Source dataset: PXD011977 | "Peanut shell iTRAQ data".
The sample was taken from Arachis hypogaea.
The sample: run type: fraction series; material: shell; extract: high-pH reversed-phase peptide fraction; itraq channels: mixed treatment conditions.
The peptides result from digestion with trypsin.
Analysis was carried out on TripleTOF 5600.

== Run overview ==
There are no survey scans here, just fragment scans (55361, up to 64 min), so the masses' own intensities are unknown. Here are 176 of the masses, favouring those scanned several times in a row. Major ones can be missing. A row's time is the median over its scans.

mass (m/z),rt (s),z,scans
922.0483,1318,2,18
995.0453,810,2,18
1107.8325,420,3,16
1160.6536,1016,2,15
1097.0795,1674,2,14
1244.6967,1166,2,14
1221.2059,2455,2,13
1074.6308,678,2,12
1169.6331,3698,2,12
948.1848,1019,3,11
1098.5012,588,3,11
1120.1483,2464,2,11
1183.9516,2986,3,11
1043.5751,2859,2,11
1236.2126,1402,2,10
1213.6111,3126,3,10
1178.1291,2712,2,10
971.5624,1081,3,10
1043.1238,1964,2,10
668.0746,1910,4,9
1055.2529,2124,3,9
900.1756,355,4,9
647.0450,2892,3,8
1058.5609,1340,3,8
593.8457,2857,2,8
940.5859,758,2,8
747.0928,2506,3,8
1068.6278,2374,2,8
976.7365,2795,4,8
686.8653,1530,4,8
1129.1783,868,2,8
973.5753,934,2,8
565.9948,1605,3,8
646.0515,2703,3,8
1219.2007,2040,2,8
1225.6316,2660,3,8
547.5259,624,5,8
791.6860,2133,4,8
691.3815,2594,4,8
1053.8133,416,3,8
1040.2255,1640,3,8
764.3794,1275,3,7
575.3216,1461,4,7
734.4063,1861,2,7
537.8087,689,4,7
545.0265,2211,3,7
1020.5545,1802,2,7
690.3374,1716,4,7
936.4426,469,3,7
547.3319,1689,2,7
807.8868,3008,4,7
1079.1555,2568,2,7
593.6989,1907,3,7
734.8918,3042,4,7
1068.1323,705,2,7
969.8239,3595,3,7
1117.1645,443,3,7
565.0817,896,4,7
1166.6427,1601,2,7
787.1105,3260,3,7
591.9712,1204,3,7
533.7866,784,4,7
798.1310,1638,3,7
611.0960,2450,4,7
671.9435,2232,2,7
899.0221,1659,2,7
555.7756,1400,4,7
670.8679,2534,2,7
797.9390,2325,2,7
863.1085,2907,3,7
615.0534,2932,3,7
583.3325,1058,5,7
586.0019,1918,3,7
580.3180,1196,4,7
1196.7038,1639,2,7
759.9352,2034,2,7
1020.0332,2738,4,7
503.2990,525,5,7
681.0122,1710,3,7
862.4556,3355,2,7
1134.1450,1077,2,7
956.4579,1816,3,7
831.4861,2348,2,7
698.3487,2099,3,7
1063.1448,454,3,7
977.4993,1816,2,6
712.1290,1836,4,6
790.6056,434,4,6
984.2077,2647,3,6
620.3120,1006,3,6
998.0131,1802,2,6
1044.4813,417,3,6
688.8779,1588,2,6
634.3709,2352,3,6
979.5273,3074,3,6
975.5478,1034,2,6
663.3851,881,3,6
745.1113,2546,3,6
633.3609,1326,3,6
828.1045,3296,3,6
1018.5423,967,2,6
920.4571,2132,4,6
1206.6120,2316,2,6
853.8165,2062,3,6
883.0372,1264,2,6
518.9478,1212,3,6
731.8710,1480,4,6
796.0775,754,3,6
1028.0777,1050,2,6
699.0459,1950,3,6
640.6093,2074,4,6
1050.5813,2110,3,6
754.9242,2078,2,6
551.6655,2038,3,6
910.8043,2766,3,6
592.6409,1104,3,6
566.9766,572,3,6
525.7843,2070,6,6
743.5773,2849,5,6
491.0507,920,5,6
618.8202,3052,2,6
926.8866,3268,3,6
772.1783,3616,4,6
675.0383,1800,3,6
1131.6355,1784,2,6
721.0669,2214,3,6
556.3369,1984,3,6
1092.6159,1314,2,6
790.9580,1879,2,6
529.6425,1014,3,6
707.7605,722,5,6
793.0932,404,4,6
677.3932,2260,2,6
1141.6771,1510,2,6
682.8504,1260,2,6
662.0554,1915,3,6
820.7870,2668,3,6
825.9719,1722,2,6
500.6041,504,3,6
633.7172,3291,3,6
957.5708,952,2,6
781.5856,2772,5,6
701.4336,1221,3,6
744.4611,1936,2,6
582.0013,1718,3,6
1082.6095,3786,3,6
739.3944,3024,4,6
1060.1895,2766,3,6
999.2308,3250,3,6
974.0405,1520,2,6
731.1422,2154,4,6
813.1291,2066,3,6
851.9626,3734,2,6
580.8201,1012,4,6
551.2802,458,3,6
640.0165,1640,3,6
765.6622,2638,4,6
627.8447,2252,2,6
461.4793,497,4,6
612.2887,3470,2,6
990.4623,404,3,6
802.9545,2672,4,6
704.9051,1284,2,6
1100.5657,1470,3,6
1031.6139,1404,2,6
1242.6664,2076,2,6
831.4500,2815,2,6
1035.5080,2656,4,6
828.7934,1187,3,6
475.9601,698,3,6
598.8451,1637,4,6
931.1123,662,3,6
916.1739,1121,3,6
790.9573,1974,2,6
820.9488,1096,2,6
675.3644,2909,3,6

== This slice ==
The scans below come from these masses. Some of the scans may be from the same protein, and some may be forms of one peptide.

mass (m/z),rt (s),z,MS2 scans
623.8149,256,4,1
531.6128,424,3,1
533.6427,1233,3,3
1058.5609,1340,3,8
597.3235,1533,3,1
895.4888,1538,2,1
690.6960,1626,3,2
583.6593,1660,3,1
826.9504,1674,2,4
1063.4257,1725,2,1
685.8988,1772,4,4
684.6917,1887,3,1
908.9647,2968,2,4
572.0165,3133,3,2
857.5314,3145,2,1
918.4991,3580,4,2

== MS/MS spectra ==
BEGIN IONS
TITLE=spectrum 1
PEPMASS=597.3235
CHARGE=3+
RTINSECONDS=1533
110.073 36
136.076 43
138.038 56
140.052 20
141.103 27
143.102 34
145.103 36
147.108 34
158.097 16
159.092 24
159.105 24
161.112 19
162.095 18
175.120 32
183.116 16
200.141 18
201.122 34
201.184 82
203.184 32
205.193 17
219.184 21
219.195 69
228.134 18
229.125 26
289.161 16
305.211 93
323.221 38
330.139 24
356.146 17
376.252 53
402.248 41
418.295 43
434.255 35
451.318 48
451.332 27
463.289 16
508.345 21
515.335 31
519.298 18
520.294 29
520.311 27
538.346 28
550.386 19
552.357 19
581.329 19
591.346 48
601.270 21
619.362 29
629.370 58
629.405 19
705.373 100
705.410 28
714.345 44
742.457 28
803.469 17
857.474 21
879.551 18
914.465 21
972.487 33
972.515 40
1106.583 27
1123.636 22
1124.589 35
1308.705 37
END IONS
Top candidate: (+304.21)-ASGANLDDLNLINR
How sure: 99%
Annotation:
  705.373 b5
  629.370 y5
  376.252 b1
  591.346 b4
  402.248 y3
  972.515 y8
  175.120 y1
  515.335 y4
  742.457 y6
  520.311 b3
  857.474 y7
  463.289 b2
  289.161 y2

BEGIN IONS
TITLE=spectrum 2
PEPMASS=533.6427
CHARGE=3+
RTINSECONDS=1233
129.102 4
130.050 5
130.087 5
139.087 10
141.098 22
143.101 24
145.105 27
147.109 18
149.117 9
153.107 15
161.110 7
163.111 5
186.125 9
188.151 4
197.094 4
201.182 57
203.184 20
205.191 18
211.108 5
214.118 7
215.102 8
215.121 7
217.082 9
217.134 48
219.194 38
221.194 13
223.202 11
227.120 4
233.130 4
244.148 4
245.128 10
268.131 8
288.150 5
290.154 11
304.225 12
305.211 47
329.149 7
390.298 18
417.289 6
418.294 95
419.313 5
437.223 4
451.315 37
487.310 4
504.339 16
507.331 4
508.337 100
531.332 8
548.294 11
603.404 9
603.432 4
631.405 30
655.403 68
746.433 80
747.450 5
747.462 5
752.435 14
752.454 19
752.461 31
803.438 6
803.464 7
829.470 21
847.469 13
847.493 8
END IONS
Top candidate: (+304.21)-INVDTPFGK(+304.21)
How sure: 99%
Annotation:
  508.337 y2
  418.294 b1
  746.433 b4
  655.403 y3
  217.134 int PF-28
  305.211 tag ion
  451.315 y1
  752.461 y4
  631.405 b3
  829.470 b5-18
  390.298 a1
  504.339 a2
  245.128 int PF
  217.082 int DT
  603.404 a3
  215.102 int VD
  847.493 b5
  214.118 int NV

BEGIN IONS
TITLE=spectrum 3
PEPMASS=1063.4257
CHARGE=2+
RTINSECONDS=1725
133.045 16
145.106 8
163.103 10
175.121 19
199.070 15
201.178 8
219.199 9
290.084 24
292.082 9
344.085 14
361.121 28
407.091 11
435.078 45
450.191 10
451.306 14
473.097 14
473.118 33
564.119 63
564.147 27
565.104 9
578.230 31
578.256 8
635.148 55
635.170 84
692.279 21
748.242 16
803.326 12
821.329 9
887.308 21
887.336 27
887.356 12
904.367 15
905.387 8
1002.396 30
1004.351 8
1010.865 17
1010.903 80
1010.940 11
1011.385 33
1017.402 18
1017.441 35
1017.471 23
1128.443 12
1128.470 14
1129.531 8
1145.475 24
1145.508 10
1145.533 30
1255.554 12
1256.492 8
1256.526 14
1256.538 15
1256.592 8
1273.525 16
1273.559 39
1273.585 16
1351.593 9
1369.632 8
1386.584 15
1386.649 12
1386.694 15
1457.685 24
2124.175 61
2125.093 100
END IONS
Top candidate: unknown

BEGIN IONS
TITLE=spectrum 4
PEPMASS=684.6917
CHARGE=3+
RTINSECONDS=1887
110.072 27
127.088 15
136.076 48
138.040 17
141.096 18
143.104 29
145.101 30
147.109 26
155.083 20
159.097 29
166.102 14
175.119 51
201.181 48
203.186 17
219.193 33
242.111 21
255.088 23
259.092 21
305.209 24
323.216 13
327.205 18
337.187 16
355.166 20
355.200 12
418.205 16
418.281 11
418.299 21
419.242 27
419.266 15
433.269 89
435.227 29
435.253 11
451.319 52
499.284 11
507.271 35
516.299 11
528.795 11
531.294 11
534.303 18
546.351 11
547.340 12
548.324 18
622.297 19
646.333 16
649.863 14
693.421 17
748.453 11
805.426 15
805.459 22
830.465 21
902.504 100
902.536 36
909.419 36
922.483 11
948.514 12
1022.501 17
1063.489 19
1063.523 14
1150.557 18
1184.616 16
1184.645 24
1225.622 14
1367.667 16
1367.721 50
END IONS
Top candidate: (+304.21)-QT(-18.01)YDDIQPGSIIPYR
How sure: 65%
Other contenders: (+304.21)-QTYD(-18.01)DIQPGSIIPYR 10%; (+304.21)-QTYDD(-18.01)IQPGSIIPYR 10%
These differ only in where the modification sits.
Annotation, assuming the first:
  902.504 y8
  433.269 b1
  175.119 y1
  136.076 immonium Y
  909.419 b5
  507.271 y9-17^2
  435.227 y3
  305.209 tag ion
  805.459 y7
  242.111 int PGS
  1150.557 b7
  548.324 y4
  1022.501 b6
  418.205 y3-17
  499.284 b2-17
  531.294 y4-17
  516.299 b2

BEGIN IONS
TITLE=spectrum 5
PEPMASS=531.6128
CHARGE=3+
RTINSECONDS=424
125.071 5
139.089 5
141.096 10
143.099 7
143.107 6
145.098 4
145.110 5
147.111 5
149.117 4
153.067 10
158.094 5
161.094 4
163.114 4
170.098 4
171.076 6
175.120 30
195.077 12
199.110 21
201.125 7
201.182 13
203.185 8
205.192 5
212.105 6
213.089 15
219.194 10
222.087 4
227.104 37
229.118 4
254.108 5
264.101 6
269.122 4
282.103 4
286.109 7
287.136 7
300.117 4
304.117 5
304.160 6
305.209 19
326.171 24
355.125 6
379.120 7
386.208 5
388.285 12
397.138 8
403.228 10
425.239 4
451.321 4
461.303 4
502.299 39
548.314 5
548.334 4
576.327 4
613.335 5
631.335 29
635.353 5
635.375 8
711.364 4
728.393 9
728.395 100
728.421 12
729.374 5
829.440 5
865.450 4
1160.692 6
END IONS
Top candidate: (+42.01)-STSDK(+304.21)PEVVER
How sure: 99%
Annotation:
  728.395 y6
  502.299 y4
  227.104 int PE
  175.120 y1
  631.335 y5
  326.171 int PEV
  305.209 tag ion
  213.089 b2-18
  403.228 y3
  287.136 y2-17
  304.160 y2
  1160.692 y7
  386.208 y3-17
  613.335 y5-18
  158.094 y1-17
  548.334 int DK(+304.21)
  425.239 int PEVV
  300.117 b3-18
  865.450 b5
  711.364 y6-17
  229.118 int EV

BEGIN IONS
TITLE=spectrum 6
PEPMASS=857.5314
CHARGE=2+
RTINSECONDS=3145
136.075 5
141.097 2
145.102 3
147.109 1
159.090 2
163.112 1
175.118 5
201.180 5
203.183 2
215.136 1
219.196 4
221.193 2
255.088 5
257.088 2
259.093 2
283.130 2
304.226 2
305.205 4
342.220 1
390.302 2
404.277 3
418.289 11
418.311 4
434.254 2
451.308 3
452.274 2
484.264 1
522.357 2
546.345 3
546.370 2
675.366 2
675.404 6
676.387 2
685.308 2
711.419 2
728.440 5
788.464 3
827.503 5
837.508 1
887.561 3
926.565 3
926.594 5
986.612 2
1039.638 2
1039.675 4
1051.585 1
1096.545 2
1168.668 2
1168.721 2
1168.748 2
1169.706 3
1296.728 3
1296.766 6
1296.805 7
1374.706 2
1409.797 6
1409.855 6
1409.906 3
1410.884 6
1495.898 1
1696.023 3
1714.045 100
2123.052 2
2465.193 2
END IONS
Top candidate: (+304.21)-LQEIVVGAAAVAIR
How sure: 99%
Annotation:
  1714.045 prec
  418.289 b1
  1409.855 b12-17
  675.404 b3
  1296.766 y13
  728.440 y8
  175.118 y1
  827.503 y9
  1039.675 y11
  546.345 b2
  887.561 b5
  926.565 y10
  1168.721 y12
  390.302 a1
  1168.668 b9-17
  986.612 b6
  711.419 y8-17
  342.220 y3-17

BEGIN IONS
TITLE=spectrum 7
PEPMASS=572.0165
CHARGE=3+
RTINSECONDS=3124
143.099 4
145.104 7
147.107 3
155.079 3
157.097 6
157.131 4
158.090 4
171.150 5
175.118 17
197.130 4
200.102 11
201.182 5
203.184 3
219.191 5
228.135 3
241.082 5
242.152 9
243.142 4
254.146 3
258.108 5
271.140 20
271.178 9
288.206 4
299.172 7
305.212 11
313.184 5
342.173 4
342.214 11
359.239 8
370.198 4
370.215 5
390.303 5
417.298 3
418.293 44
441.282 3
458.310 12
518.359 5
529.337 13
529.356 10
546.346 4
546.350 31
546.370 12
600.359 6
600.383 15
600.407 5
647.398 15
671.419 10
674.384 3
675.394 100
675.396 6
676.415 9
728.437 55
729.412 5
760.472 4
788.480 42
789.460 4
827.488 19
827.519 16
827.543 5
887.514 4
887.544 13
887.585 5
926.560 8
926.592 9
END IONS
Same neutral mass as scan 6, in a different charge state and at about the same time. Recurring here: scan 6's b1, b2, b3, b5, y1, y8 and y9.
Top candidate: (+304.21)-LQEIVVGAAAVAIR
How sure: 99%
Annotation:
  728.437 y8
  418.293 b1
  788.480 b4
  546.350 b2
  271.140 int GAAA
  175.118 y1
  827.519 y9
  600.383 y6
  647.398 a3
  887.544 b5
  529.337 y5
  458.310 y4
  342.214 y3-17
  200.102 int GAA
  305.212 tag ion
  671.419 y7
  926.592 y10
  271.178 y2-17
  359.239 y3
  299.172 int VGAA
  157.097 int VG
  675.396 b3
  390.303 a1
  258.108 int QE
  313.184 int AAAV
  518.359 a2
  288.206 y2
  158.090 y1-17
  441.282 y4-17
  228.135 int VGA

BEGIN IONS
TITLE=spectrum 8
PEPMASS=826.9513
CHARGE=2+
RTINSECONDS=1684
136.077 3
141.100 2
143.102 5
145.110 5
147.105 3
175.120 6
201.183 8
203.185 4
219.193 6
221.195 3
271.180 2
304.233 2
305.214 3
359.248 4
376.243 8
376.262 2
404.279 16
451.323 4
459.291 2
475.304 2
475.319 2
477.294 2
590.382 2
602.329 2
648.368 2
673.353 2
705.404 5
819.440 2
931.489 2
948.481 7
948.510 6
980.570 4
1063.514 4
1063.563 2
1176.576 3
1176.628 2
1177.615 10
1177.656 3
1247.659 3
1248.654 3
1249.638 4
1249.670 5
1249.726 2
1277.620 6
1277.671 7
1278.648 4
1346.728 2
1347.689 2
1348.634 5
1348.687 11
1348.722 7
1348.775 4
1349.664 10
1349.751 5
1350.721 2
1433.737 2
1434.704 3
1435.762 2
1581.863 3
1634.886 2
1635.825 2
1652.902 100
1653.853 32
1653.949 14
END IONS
Top candidate: (+304.21)-ATIDQFANEALR
How sure: 99%
Annotation:
  1348.687 b10-17
  376.243 b1
  1277.671 y11
  948.481 y8
  175.120 y1
  1277.620 b9-17
  705.404 b4
  1063.514 y9
  305.214 tag ion
  477.294 b2
  602.329 y5
  673.353 y6
  459.291 b2-18
  590.382 b3
  1347.689 b10-18
  271.180 y2-17

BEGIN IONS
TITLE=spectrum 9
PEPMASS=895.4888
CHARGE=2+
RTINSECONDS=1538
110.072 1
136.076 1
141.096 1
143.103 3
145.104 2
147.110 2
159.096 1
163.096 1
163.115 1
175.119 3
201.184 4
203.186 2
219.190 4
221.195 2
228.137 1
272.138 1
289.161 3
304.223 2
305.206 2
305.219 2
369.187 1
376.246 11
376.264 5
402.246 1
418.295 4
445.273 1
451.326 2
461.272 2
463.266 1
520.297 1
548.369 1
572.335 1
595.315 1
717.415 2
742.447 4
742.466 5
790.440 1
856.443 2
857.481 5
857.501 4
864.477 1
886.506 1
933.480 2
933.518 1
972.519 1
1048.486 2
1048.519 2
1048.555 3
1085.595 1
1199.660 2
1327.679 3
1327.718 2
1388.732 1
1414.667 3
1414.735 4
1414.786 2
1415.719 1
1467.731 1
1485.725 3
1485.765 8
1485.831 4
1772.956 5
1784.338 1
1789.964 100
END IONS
Same neutral mass as scan 1, at another charge and at about the same time. Shared peaks include scan 1's b1, y1, y2, y3, y6, y7 and y8.
Top candidate: (+304.21)-ASGANLDDLNLINR
How sure: 99%
Annotation:
  1789.964 prec
  376.246 b1
  742.466 y6
  857.481 y7
  1414.735 y13
  1327.679 y12
  175.119 y1
  289.161 y2
  933.480 b7
  1048.519 b8
  1199.660 y10
  402.246 y3
  520.297 b3
  972.519 y8
  445.273 b2-18
  1085.595 y9
  1388.732 b11
  272.138 y2-17

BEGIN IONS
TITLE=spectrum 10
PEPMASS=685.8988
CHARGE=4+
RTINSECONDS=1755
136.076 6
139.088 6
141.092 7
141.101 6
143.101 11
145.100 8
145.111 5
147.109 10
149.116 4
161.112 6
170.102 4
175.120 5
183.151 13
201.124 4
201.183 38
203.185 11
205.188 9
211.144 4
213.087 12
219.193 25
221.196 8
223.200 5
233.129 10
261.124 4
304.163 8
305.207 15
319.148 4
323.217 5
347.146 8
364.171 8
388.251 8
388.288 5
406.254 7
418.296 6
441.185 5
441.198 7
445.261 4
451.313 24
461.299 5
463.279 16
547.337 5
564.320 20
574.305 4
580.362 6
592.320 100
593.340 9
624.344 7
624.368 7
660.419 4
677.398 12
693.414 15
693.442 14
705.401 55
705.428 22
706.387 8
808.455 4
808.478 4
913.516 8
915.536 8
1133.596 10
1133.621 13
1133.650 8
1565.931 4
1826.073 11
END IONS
Top candidate: (+304.21)-TGEIPIPYK(+304.21)PDIDLEK(+304.21)
How sure: 99%
Annotation:
  592.320 b3
  705.401 b4
  451.313 y1
  564.320 a3
  463.279 b2
  693.414 int PYK(+304.21)
  693.442 y3
  213.087 int PD
  1826.073 y10
  233.129 int PY-28
  1133.650 y7
  915.536 b6
  913.516 y10^2
  441.198 int PDID
  406.254 b1
  580.362 y2
  136.076 immonium Y
  261.124 int PY
  211.144 int IP
  574.305 b3-18
  808.478 y4
  1565.931 y8
  445.261 b2-18

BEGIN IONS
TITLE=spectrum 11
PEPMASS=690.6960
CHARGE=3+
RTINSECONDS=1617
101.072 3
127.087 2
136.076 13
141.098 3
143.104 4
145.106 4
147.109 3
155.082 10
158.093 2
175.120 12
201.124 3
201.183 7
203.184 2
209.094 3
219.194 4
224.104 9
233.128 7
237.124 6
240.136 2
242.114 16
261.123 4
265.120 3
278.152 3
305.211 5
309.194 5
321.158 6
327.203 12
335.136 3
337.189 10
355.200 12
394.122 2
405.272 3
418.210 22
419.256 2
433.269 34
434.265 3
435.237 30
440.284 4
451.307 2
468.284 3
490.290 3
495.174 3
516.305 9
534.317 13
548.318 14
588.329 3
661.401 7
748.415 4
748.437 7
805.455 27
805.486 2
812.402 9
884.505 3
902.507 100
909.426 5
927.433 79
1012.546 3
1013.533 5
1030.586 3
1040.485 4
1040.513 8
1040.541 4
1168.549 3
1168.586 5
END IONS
Top candidate: (+304.21)-QTYDDIQPGSIIPYR
How sure: 99%
Annotation:
  902.507 y8
  927.433 b5
  433.269 b1
  435.237 y3
  805.455 y7
  418.210 y3-17
  242.114 int PGS
  548.318 y4
  136.076 immonium Y
  534.317 b2
  175.120 y1
  155.082 int PG
  812.402 b4
  516.305 b2-18
  224.104 int PGS-18
  1040.513 b6
  233.128 int PY-28
  748.437 y6
  661.401 y5
  321.158 y2-17
  237.124 int TY-28
  305.211 tag ion
  1013.533 y9-17
  909.426 b5-18
  1168.586 b7
  261.123 int PY
  405.272 a1
  884.505 y8-18
  468.284 int PGSII
  201.124 int SI
  1012.546 y9-18
  265.120 int TY
  1030.586 y9
  495.174 int TYDD
  127.087 int PG-28
  394.122 int YDD
  158.093 y1-17

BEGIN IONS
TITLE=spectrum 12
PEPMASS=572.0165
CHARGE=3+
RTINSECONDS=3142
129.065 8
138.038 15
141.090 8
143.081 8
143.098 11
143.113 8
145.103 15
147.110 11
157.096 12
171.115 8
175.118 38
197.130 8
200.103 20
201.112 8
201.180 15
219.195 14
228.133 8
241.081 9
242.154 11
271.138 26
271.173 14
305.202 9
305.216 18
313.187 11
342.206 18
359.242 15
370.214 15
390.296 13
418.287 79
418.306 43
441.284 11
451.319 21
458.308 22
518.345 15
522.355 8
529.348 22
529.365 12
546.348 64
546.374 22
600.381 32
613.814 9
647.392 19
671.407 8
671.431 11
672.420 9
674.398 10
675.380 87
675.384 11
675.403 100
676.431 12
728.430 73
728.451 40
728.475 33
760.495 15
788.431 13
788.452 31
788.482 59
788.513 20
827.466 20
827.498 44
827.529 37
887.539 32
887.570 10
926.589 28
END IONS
Same precursor as scan 7 and at about the same time. Shared peaks include scan 7's y1, y3, y4, y5, y6, y7, y8 and y10.
Top candidate: (+304.21)-LQEIVVGAAAVAIR
How sure: 99%
Annotation:
  675.403 b3
  546.348 b2
  788.482 b4
  827.498 y9
  728.451 y8
  175.118 y1
  600.381 y6
  887.539 b5
  926.589 y10
  271.138 int GAAA
  529.348 y5
  458.308 y4
  200.103 int GAA
  647.392 a3
  359.242 y3
  271.173 y2-17
  390.296 a1
  441.284 y4-17
  313.187 int AAAV
  671.431 y7
  228.133 int VGA

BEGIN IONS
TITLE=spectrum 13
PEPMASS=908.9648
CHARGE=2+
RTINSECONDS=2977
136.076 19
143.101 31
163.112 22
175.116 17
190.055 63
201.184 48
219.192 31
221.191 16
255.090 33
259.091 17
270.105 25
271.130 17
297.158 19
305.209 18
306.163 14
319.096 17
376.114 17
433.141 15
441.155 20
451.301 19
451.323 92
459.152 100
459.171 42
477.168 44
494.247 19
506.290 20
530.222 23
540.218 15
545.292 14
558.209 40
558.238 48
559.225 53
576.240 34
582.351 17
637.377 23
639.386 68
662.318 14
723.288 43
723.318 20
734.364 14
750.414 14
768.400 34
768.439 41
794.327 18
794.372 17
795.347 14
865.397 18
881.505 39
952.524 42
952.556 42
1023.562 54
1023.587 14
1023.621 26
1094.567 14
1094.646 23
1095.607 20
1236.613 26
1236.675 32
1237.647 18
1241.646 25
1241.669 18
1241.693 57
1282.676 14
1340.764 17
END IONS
Top candidate: (+42.01)-M(+15.99)EGTVFAAALEGMK(+304.21)
How sure: 99%
Annotation:
  459.152 b4-18
  451.323 y1
  639.386 y3
  190.055 b1
  1241.693 y9
  477.168 b4
  723.288 b6
  952.556 y6
  768.439 y4
  881.505 y5
  576.240 b5
  1094.646 y8
  865.397 b8
  794.327 b7
  1340.764 y10
  582.351 y2
  319.096 b2
  376.114 b3
  1023.587 y7
  750.414 y4-18

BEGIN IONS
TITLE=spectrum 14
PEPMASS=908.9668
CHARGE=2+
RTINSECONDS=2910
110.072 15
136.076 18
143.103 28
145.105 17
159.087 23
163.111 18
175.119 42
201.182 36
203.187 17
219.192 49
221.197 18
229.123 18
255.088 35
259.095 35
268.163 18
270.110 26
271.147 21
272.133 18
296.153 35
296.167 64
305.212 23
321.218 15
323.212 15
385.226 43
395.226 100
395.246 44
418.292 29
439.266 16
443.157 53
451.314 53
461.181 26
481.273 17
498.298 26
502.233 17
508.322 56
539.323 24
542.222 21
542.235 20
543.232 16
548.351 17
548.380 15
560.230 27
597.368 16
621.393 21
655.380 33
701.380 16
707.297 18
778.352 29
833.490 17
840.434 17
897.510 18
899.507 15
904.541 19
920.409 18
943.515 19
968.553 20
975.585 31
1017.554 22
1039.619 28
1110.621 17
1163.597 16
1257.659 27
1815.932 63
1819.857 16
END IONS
Top candidate: (+42.01)-MEGTVFAAALEGM(+15.99)K(+304.21)
How sure: 99%
Annotation:
  451.314 y1
  443.157 b4-18
  655.380 y3
  778.352 b7
  560.230 b5
  1257.659 y9
  305.212 tag ion
  542.222 b5-18
  968.553 y6
  904.541 y6-64
  897.510 y5
  707.297 b6
  920.409 b9
  1110.621 y8

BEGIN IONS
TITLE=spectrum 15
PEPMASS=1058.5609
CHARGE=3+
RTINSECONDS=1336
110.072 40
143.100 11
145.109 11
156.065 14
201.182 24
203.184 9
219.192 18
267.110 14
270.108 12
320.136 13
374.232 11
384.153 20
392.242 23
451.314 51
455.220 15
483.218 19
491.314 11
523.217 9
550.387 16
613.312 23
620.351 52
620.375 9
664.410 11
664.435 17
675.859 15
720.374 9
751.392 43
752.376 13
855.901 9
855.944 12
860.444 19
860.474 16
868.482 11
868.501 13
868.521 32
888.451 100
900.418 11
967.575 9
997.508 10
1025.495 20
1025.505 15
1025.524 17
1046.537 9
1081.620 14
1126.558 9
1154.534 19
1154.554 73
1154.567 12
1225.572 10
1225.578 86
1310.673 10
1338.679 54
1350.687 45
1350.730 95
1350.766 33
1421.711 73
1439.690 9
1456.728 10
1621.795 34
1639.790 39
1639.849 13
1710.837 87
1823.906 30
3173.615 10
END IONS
Top candidate: (+42.01)-MHGAVQSGGRSPK(+304.21)ALNGPTTTQSLK(+304.21)
How sure: 50%
Annotation:
  451.314 y1
  110.072 immonium H
  1350.766 y10
  156.065 b2^2
  1639.849 b13
  855.944 b14^2
  1046.537 b18^2

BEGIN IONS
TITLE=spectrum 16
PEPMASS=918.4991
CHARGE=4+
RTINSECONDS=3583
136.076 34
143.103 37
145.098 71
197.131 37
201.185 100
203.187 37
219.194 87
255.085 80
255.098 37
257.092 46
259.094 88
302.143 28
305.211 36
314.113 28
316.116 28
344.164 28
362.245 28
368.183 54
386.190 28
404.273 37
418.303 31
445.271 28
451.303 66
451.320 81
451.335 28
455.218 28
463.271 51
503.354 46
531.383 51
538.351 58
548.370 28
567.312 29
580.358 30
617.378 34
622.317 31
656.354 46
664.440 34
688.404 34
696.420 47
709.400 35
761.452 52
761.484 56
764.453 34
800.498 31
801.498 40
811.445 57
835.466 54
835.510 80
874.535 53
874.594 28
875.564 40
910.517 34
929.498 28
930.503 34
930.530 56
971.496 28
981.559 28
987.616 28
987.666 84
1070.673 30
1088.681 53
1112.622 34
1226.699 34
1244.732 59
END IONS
Top candidate: (+304.21)-VVNFAPIGLVNMLNNSGAIQTLEFDEEK(+304.21)
How sure: 90%
Annotation:
  451.320 y1
  835.510 b5
  503.354 b2
  404.273 b1
  305.211 tag ion
  709.400 y3
  764.453 b4
  580.358 y2
  971.496 y5

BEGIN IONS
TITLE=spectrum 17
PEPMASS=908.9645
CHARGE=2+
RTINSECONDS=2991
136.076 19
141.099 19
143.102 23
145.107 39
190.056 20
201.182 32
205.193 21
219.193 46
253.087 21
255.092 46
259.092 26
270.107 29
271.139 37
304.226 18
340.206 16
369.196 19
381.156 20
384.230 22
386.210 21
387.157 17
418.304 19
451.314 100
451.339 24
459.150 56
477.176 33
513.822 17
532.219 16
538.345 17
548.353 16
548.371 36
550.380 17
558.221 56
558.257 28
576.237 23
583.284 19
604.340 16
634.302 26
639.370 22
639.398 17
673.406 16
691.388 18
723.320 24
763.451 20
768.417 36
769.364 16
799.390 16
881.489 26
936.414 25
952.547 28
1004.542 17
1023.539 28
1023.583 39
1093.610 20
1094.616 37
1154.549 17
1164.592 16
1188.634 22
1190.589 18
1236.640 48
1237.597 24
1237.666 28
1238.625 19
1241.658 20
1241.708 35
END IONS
Same precursor as scan 13 and at about the same time. Shared peaks include that scan's b1, b5, y1, y5, y6, y7 and y9.
Top candidate: (+42.01)-M(+15.99)EGTVFAAALEGMK(+304.21)
How sure: 99%
Annotation:
  451.314 y1
  459.150 b4-18
  558.221 b5-18
  1023.583 y7
  1094.616 y8
  768.417 y4
  1241.708 y9
  952.547 y6
  881.489 y5
  936.414 b9
  576.237 b5
  639.370 y3
  190.056 b1

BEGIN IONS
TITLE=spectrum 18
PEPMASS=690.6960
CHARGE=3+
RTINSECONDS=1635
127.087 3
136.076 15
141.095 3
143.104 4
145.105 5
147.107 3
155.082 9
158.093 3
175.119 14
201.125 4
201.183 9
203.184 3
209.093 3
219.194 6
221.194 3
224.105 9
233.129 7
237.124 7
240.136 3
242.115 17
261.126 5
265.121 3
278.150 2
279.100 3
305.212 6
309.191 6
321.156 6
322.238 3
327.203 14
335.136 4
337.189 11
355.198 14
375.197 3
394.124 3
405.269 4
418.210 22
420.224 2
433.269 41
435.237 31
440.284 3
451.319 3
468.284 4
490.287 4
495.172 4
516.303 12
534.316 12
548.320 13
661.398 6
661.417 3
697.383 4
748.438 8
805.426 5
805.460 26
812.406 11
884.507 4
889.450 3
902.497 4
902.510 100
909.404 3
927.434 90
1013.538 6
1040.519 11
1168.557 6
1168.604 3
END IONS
The same precursor as scan 11 and at about the same time. The peaks in common include that scan's b6, y1, y3, y4, y5, y6, y7 and y8.
Top candidate: (+304.21)-QTYDDIQPGSIIPYR
How sure: 99%
Annotation:
  902.510 y8
  927.434 b5
  433.269 b1
  435.237 y3
  805.460 y7
  418.210 y3-17
  242.115 int PGS
  136.076 immonium Y
  355.198 int PGSI
  175.119 y1
  548.320 y4
  534.316 b2
  516.303 b2-18
  812.406 b4
  1040.519 b6
  224.105 int PGS-18
  155.082 int PG
  748.438 y6
  1013.538 y9-17
  321.156 y2-17
  1168.557 b7
  305.212 tag ion
  661.398 y5
  405.269 a1
  697.383 b3
  495.172 int TYDD
  884.507 y8-18
  201.125 int SI
  468.284 int PGSII
  394.124 int YDD
  127.087 int PG-28
  158.093 y1-17
  279.100 int YD

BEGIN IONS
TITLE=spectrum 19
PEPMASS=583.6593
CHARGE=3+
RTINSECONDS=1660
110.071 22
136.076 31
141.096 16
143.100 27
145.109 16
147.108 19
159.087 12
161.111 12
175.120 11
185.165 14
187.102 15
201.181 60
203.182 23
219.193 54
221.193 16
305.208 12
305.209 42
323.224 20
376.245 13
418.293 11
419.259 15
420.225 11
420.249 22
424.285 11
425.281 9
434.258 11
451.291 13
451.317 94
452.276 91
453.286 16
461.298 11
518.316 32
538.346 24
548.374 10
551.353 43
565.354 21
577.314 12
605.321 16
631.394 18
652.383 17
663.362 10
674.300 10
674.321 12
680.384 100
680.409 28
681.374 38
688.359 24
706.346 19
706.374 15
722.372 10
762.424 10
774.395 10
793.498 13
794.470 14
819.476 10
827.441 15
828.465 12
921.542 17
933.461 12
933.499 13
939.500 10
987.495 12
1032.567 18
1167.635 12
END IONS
Top candidate: (+304.21)-GGVIMDVVNADQAR
How sure: 60%
Annotation:
  419.259 b2
  674.321 y6
  987.495 y9
  175.120 y1

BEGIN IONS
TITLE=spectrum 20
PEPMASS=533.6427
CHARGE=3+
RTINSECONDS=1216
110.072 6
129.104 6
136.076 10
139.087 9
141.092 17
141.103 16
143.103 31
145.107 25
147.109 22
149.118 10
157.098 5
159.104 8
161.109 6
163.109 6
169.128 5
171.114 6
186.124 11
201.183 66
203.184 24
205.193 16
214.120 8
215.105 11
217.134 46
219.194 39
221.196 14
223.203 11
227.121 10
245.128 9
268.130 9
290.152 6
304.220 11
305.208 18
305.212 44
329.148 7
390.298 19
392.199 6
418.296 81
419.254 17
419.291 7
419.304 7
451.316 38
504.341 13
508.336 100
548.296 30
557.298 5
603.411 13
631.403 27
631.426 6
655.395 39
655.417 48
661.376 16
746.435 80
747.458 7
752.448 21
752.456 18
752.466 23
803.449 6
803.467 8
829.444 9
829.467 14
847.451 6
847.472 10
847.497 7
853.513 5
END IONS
The same precursor as scan 2 and at about the same time. The peaks in common include that scan's b1, b3, b4, y1, y2, y3 and y4.
Top candidate: (+304.21)-INVDTPFGK(+304.21)
How sure: 99%
Annotation:
  508.336 y2
  418.296 b1
  746.435 b4
  655.417 y3
  305.212 tag ion
  451.316 y1
  631.403 b3
  390.298 a1
  752.456 y4
  829.467 b5-18
  603.411 a3
  504.341 a2
  847.472 b5
  853.513 y5

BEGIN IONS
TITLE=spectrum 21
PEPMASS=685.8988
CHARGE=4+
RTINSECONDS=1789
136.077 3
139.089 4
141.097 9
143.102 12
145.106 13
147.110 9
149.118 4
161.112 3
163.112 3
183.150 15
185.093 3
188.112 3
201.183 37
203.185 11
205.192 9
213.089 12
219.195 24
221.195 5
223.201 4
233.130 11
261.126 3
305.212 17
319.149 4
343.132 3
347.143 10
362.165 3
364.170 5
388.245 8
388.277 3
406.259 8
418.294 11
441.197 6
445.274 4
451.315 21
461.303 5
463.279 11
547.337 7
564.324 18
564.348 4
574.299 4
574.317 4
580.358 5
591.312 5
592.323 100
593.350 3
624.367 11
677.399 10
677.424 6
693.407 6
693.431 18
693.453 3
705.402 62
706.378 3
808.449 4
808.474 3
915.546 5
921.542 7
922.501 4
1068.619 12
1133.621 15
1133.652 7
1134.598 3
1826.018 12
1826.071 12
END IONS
Same precursor as scan 10. Shared peaks include that scan's b3, b4, b6, y1, y2, y3, y4 and y10.
Top candidate: (+304.21)-TGEIPIPYK(+304.21)PDIDLEK(+304.21)
How sure: 99%
Annotation:
  592.323 b3
  705.402 b4
  451.315 y1
  564.324 a3
  305.212 tag ion
  1133.621 y7
  1826.071 y10
  463.279 b2
  406.259 b1
  921.542 y5
  441.197 int PDID
  915.546 b6
  580.358 y2
  574.317 b3-18
  808.449 int YK(+304.21)PD
  445.274 b2-18
  808.474 y4
  693.453 y3
  136.077 immonium Y

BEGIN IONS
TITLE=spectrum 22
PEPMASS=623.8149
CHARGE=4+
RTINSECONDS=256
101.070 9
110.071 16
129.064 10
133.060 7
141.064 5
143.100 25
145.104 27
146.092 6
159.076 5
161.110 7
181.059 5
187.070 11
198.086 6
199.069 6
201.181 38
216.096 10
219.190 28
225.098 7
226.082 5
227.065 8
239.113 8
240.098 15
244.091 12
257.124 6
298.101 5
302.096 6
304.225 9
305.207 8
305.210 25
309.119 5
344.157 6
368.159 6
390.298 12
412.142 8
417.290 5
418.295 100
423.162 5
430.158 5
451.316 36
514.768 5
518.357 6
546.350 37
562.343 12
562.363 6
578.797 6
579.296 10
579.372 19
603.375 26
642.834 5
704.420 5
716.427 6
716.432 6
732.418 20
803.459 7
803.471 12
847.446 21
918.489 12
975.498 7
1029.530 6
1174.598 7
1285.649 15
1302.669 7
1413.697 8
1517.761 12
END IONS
Top candidate: (+304.21)-LQGEDQSQQQQDSHQK(+304.21)
How sure: 99%
Annotation:
  418.295 b1
  546.350 b2
  451.316 y1
  603.375 b3
  305.210 tag ion
  847.446 b5
  732.418 b4
  579.372 y2
  110.071 immonium H
  1285.649 y8-17
  1517.761 y10
  918.489 y5
  244.091 int DQ
  390.298 a1
  562.343 y2-17
  803.471 y4
  187.070 int GE
  216.096 int QS
  579.296 y7-17^2
  101.070 immonium Q
  1413.697 y9-17
  975.498 b6
  1174.598 y7
  1302.669 y8
  225.098 int SH
  344.157 int QSQ
  518.357 a2
  302.096 int GED
  1029.530 y6-17
  257.124 int QQ
  716.432 y3
  578.797 y7-18^2
  198.086 int QS-18
  704.420 a4
  430.158 int QGED
  159.076 int GE-28
  514.768 y6-18^2
  642.834 y8-18^2

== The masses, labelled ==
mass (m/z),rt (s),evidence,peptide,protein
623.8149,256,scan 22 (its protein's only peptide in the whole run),(+304.21)-LQGEDQSQQQQDSHQK(+304.21),Cupin type-1 domain-containing protein (A0A445CPR0) (rests on one peptide)
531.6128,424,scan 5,(+42.01)-STSDK(+304.21)PEVVER,Water stress and hypersensitive response domain-containing protein (A0A445C427)
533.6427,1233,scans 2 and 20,(+304.21)-INVDTPFGK(+304.21),Water stress and hypersensitive response domain-containing protein (A0A445C427)
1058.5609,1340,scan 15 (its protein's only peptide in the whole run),(+42.01)-MHGAVQSGGRSPK(+304.21)ALNGPTTTQSLK(+304.21) (uncertain),"BAH domain-containing protein (A0A444Z2D4), if the peptide is right (rests on one peptide)"
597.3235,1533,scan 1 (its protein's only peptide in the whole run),(+304.21)-ASGANLDDLNLINR,Uncharacterized protein (A0A445A9S9) (rests on one peptide)
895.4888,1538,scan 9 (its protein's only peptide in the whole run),(+304.21)-ASGANLDDLNLINR,Uncharacterized protein (A0A445A9S9) (rests on one peptide)
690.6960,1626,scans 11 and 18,(+304.21)-QTYDDIQPGSIIPYR,Water stress and hypersensitive response domain-containing protein (A0A445C427)
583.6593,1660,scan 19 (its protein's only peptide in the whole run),(+304.21)-GGVIMDVVNADQAR (uncertain),"pyridoxal 5'-phosphate synthase (glutamine hydrolyzing) (A0A444WX78), if the peptide is right (rests on one peptide)"
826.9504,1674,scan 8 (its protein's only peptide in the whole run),(+304.21)-ATIDQFANEALR,Calcium-transporting ATPase (A0A444WU16) (rests on one peptide)
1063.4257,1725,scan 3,not assigned,-
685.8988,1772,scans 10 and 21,(+304.21)-TGEIPIPYK(+304.21)PDIDLEK(+304.21),Water stress and hypersensitive response domain-containing protein (A0A445C427)
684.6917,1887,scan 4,(+304.21)-QT(-18.01)YDDIQPGSIIPYR (site uncertain),Water stress and hypersensitive response domain-containing protein (A0A445C427)
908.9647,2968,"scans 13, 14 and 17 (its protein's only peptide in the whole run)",(+42.01)-M(+15.99)EGTVFAAALEGMK(+304.21),Glycolipid transfer protein domain-containing protein (A0A445BI27) (rests on one peptide)
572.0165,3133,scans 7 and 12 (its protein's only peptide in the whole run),(+304.21)-LQEIVVGAAAVAIR,Uncharacterized protein (A0A445DBY4) (rests on one peptide)
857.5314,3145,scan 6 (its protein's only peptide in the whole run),(+304.21)-LQEIVVGAAAVAIR,Uncharacterized protein (A0A445DBY4) (rests on one peptide)
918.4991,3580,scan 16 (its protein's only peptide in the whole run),(+304.21)-VVNFAPIGLVNMLNNSGAIQTLEFDEEK(+304.21),galactinol--sucrose galactosyltransferase (A0A444YZ27) (rests on one peptide)

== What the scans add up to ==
- Scans 2, 4, 5, 10, 11, 18, 20 and 21: 4 peptides of Water stress and hypersensitive response domain-containing protein (Ahy_A07g031510, A0A445C427). These scans cover residues 2-12, 137-151, 173-188 and 282-290 of its 324 residues.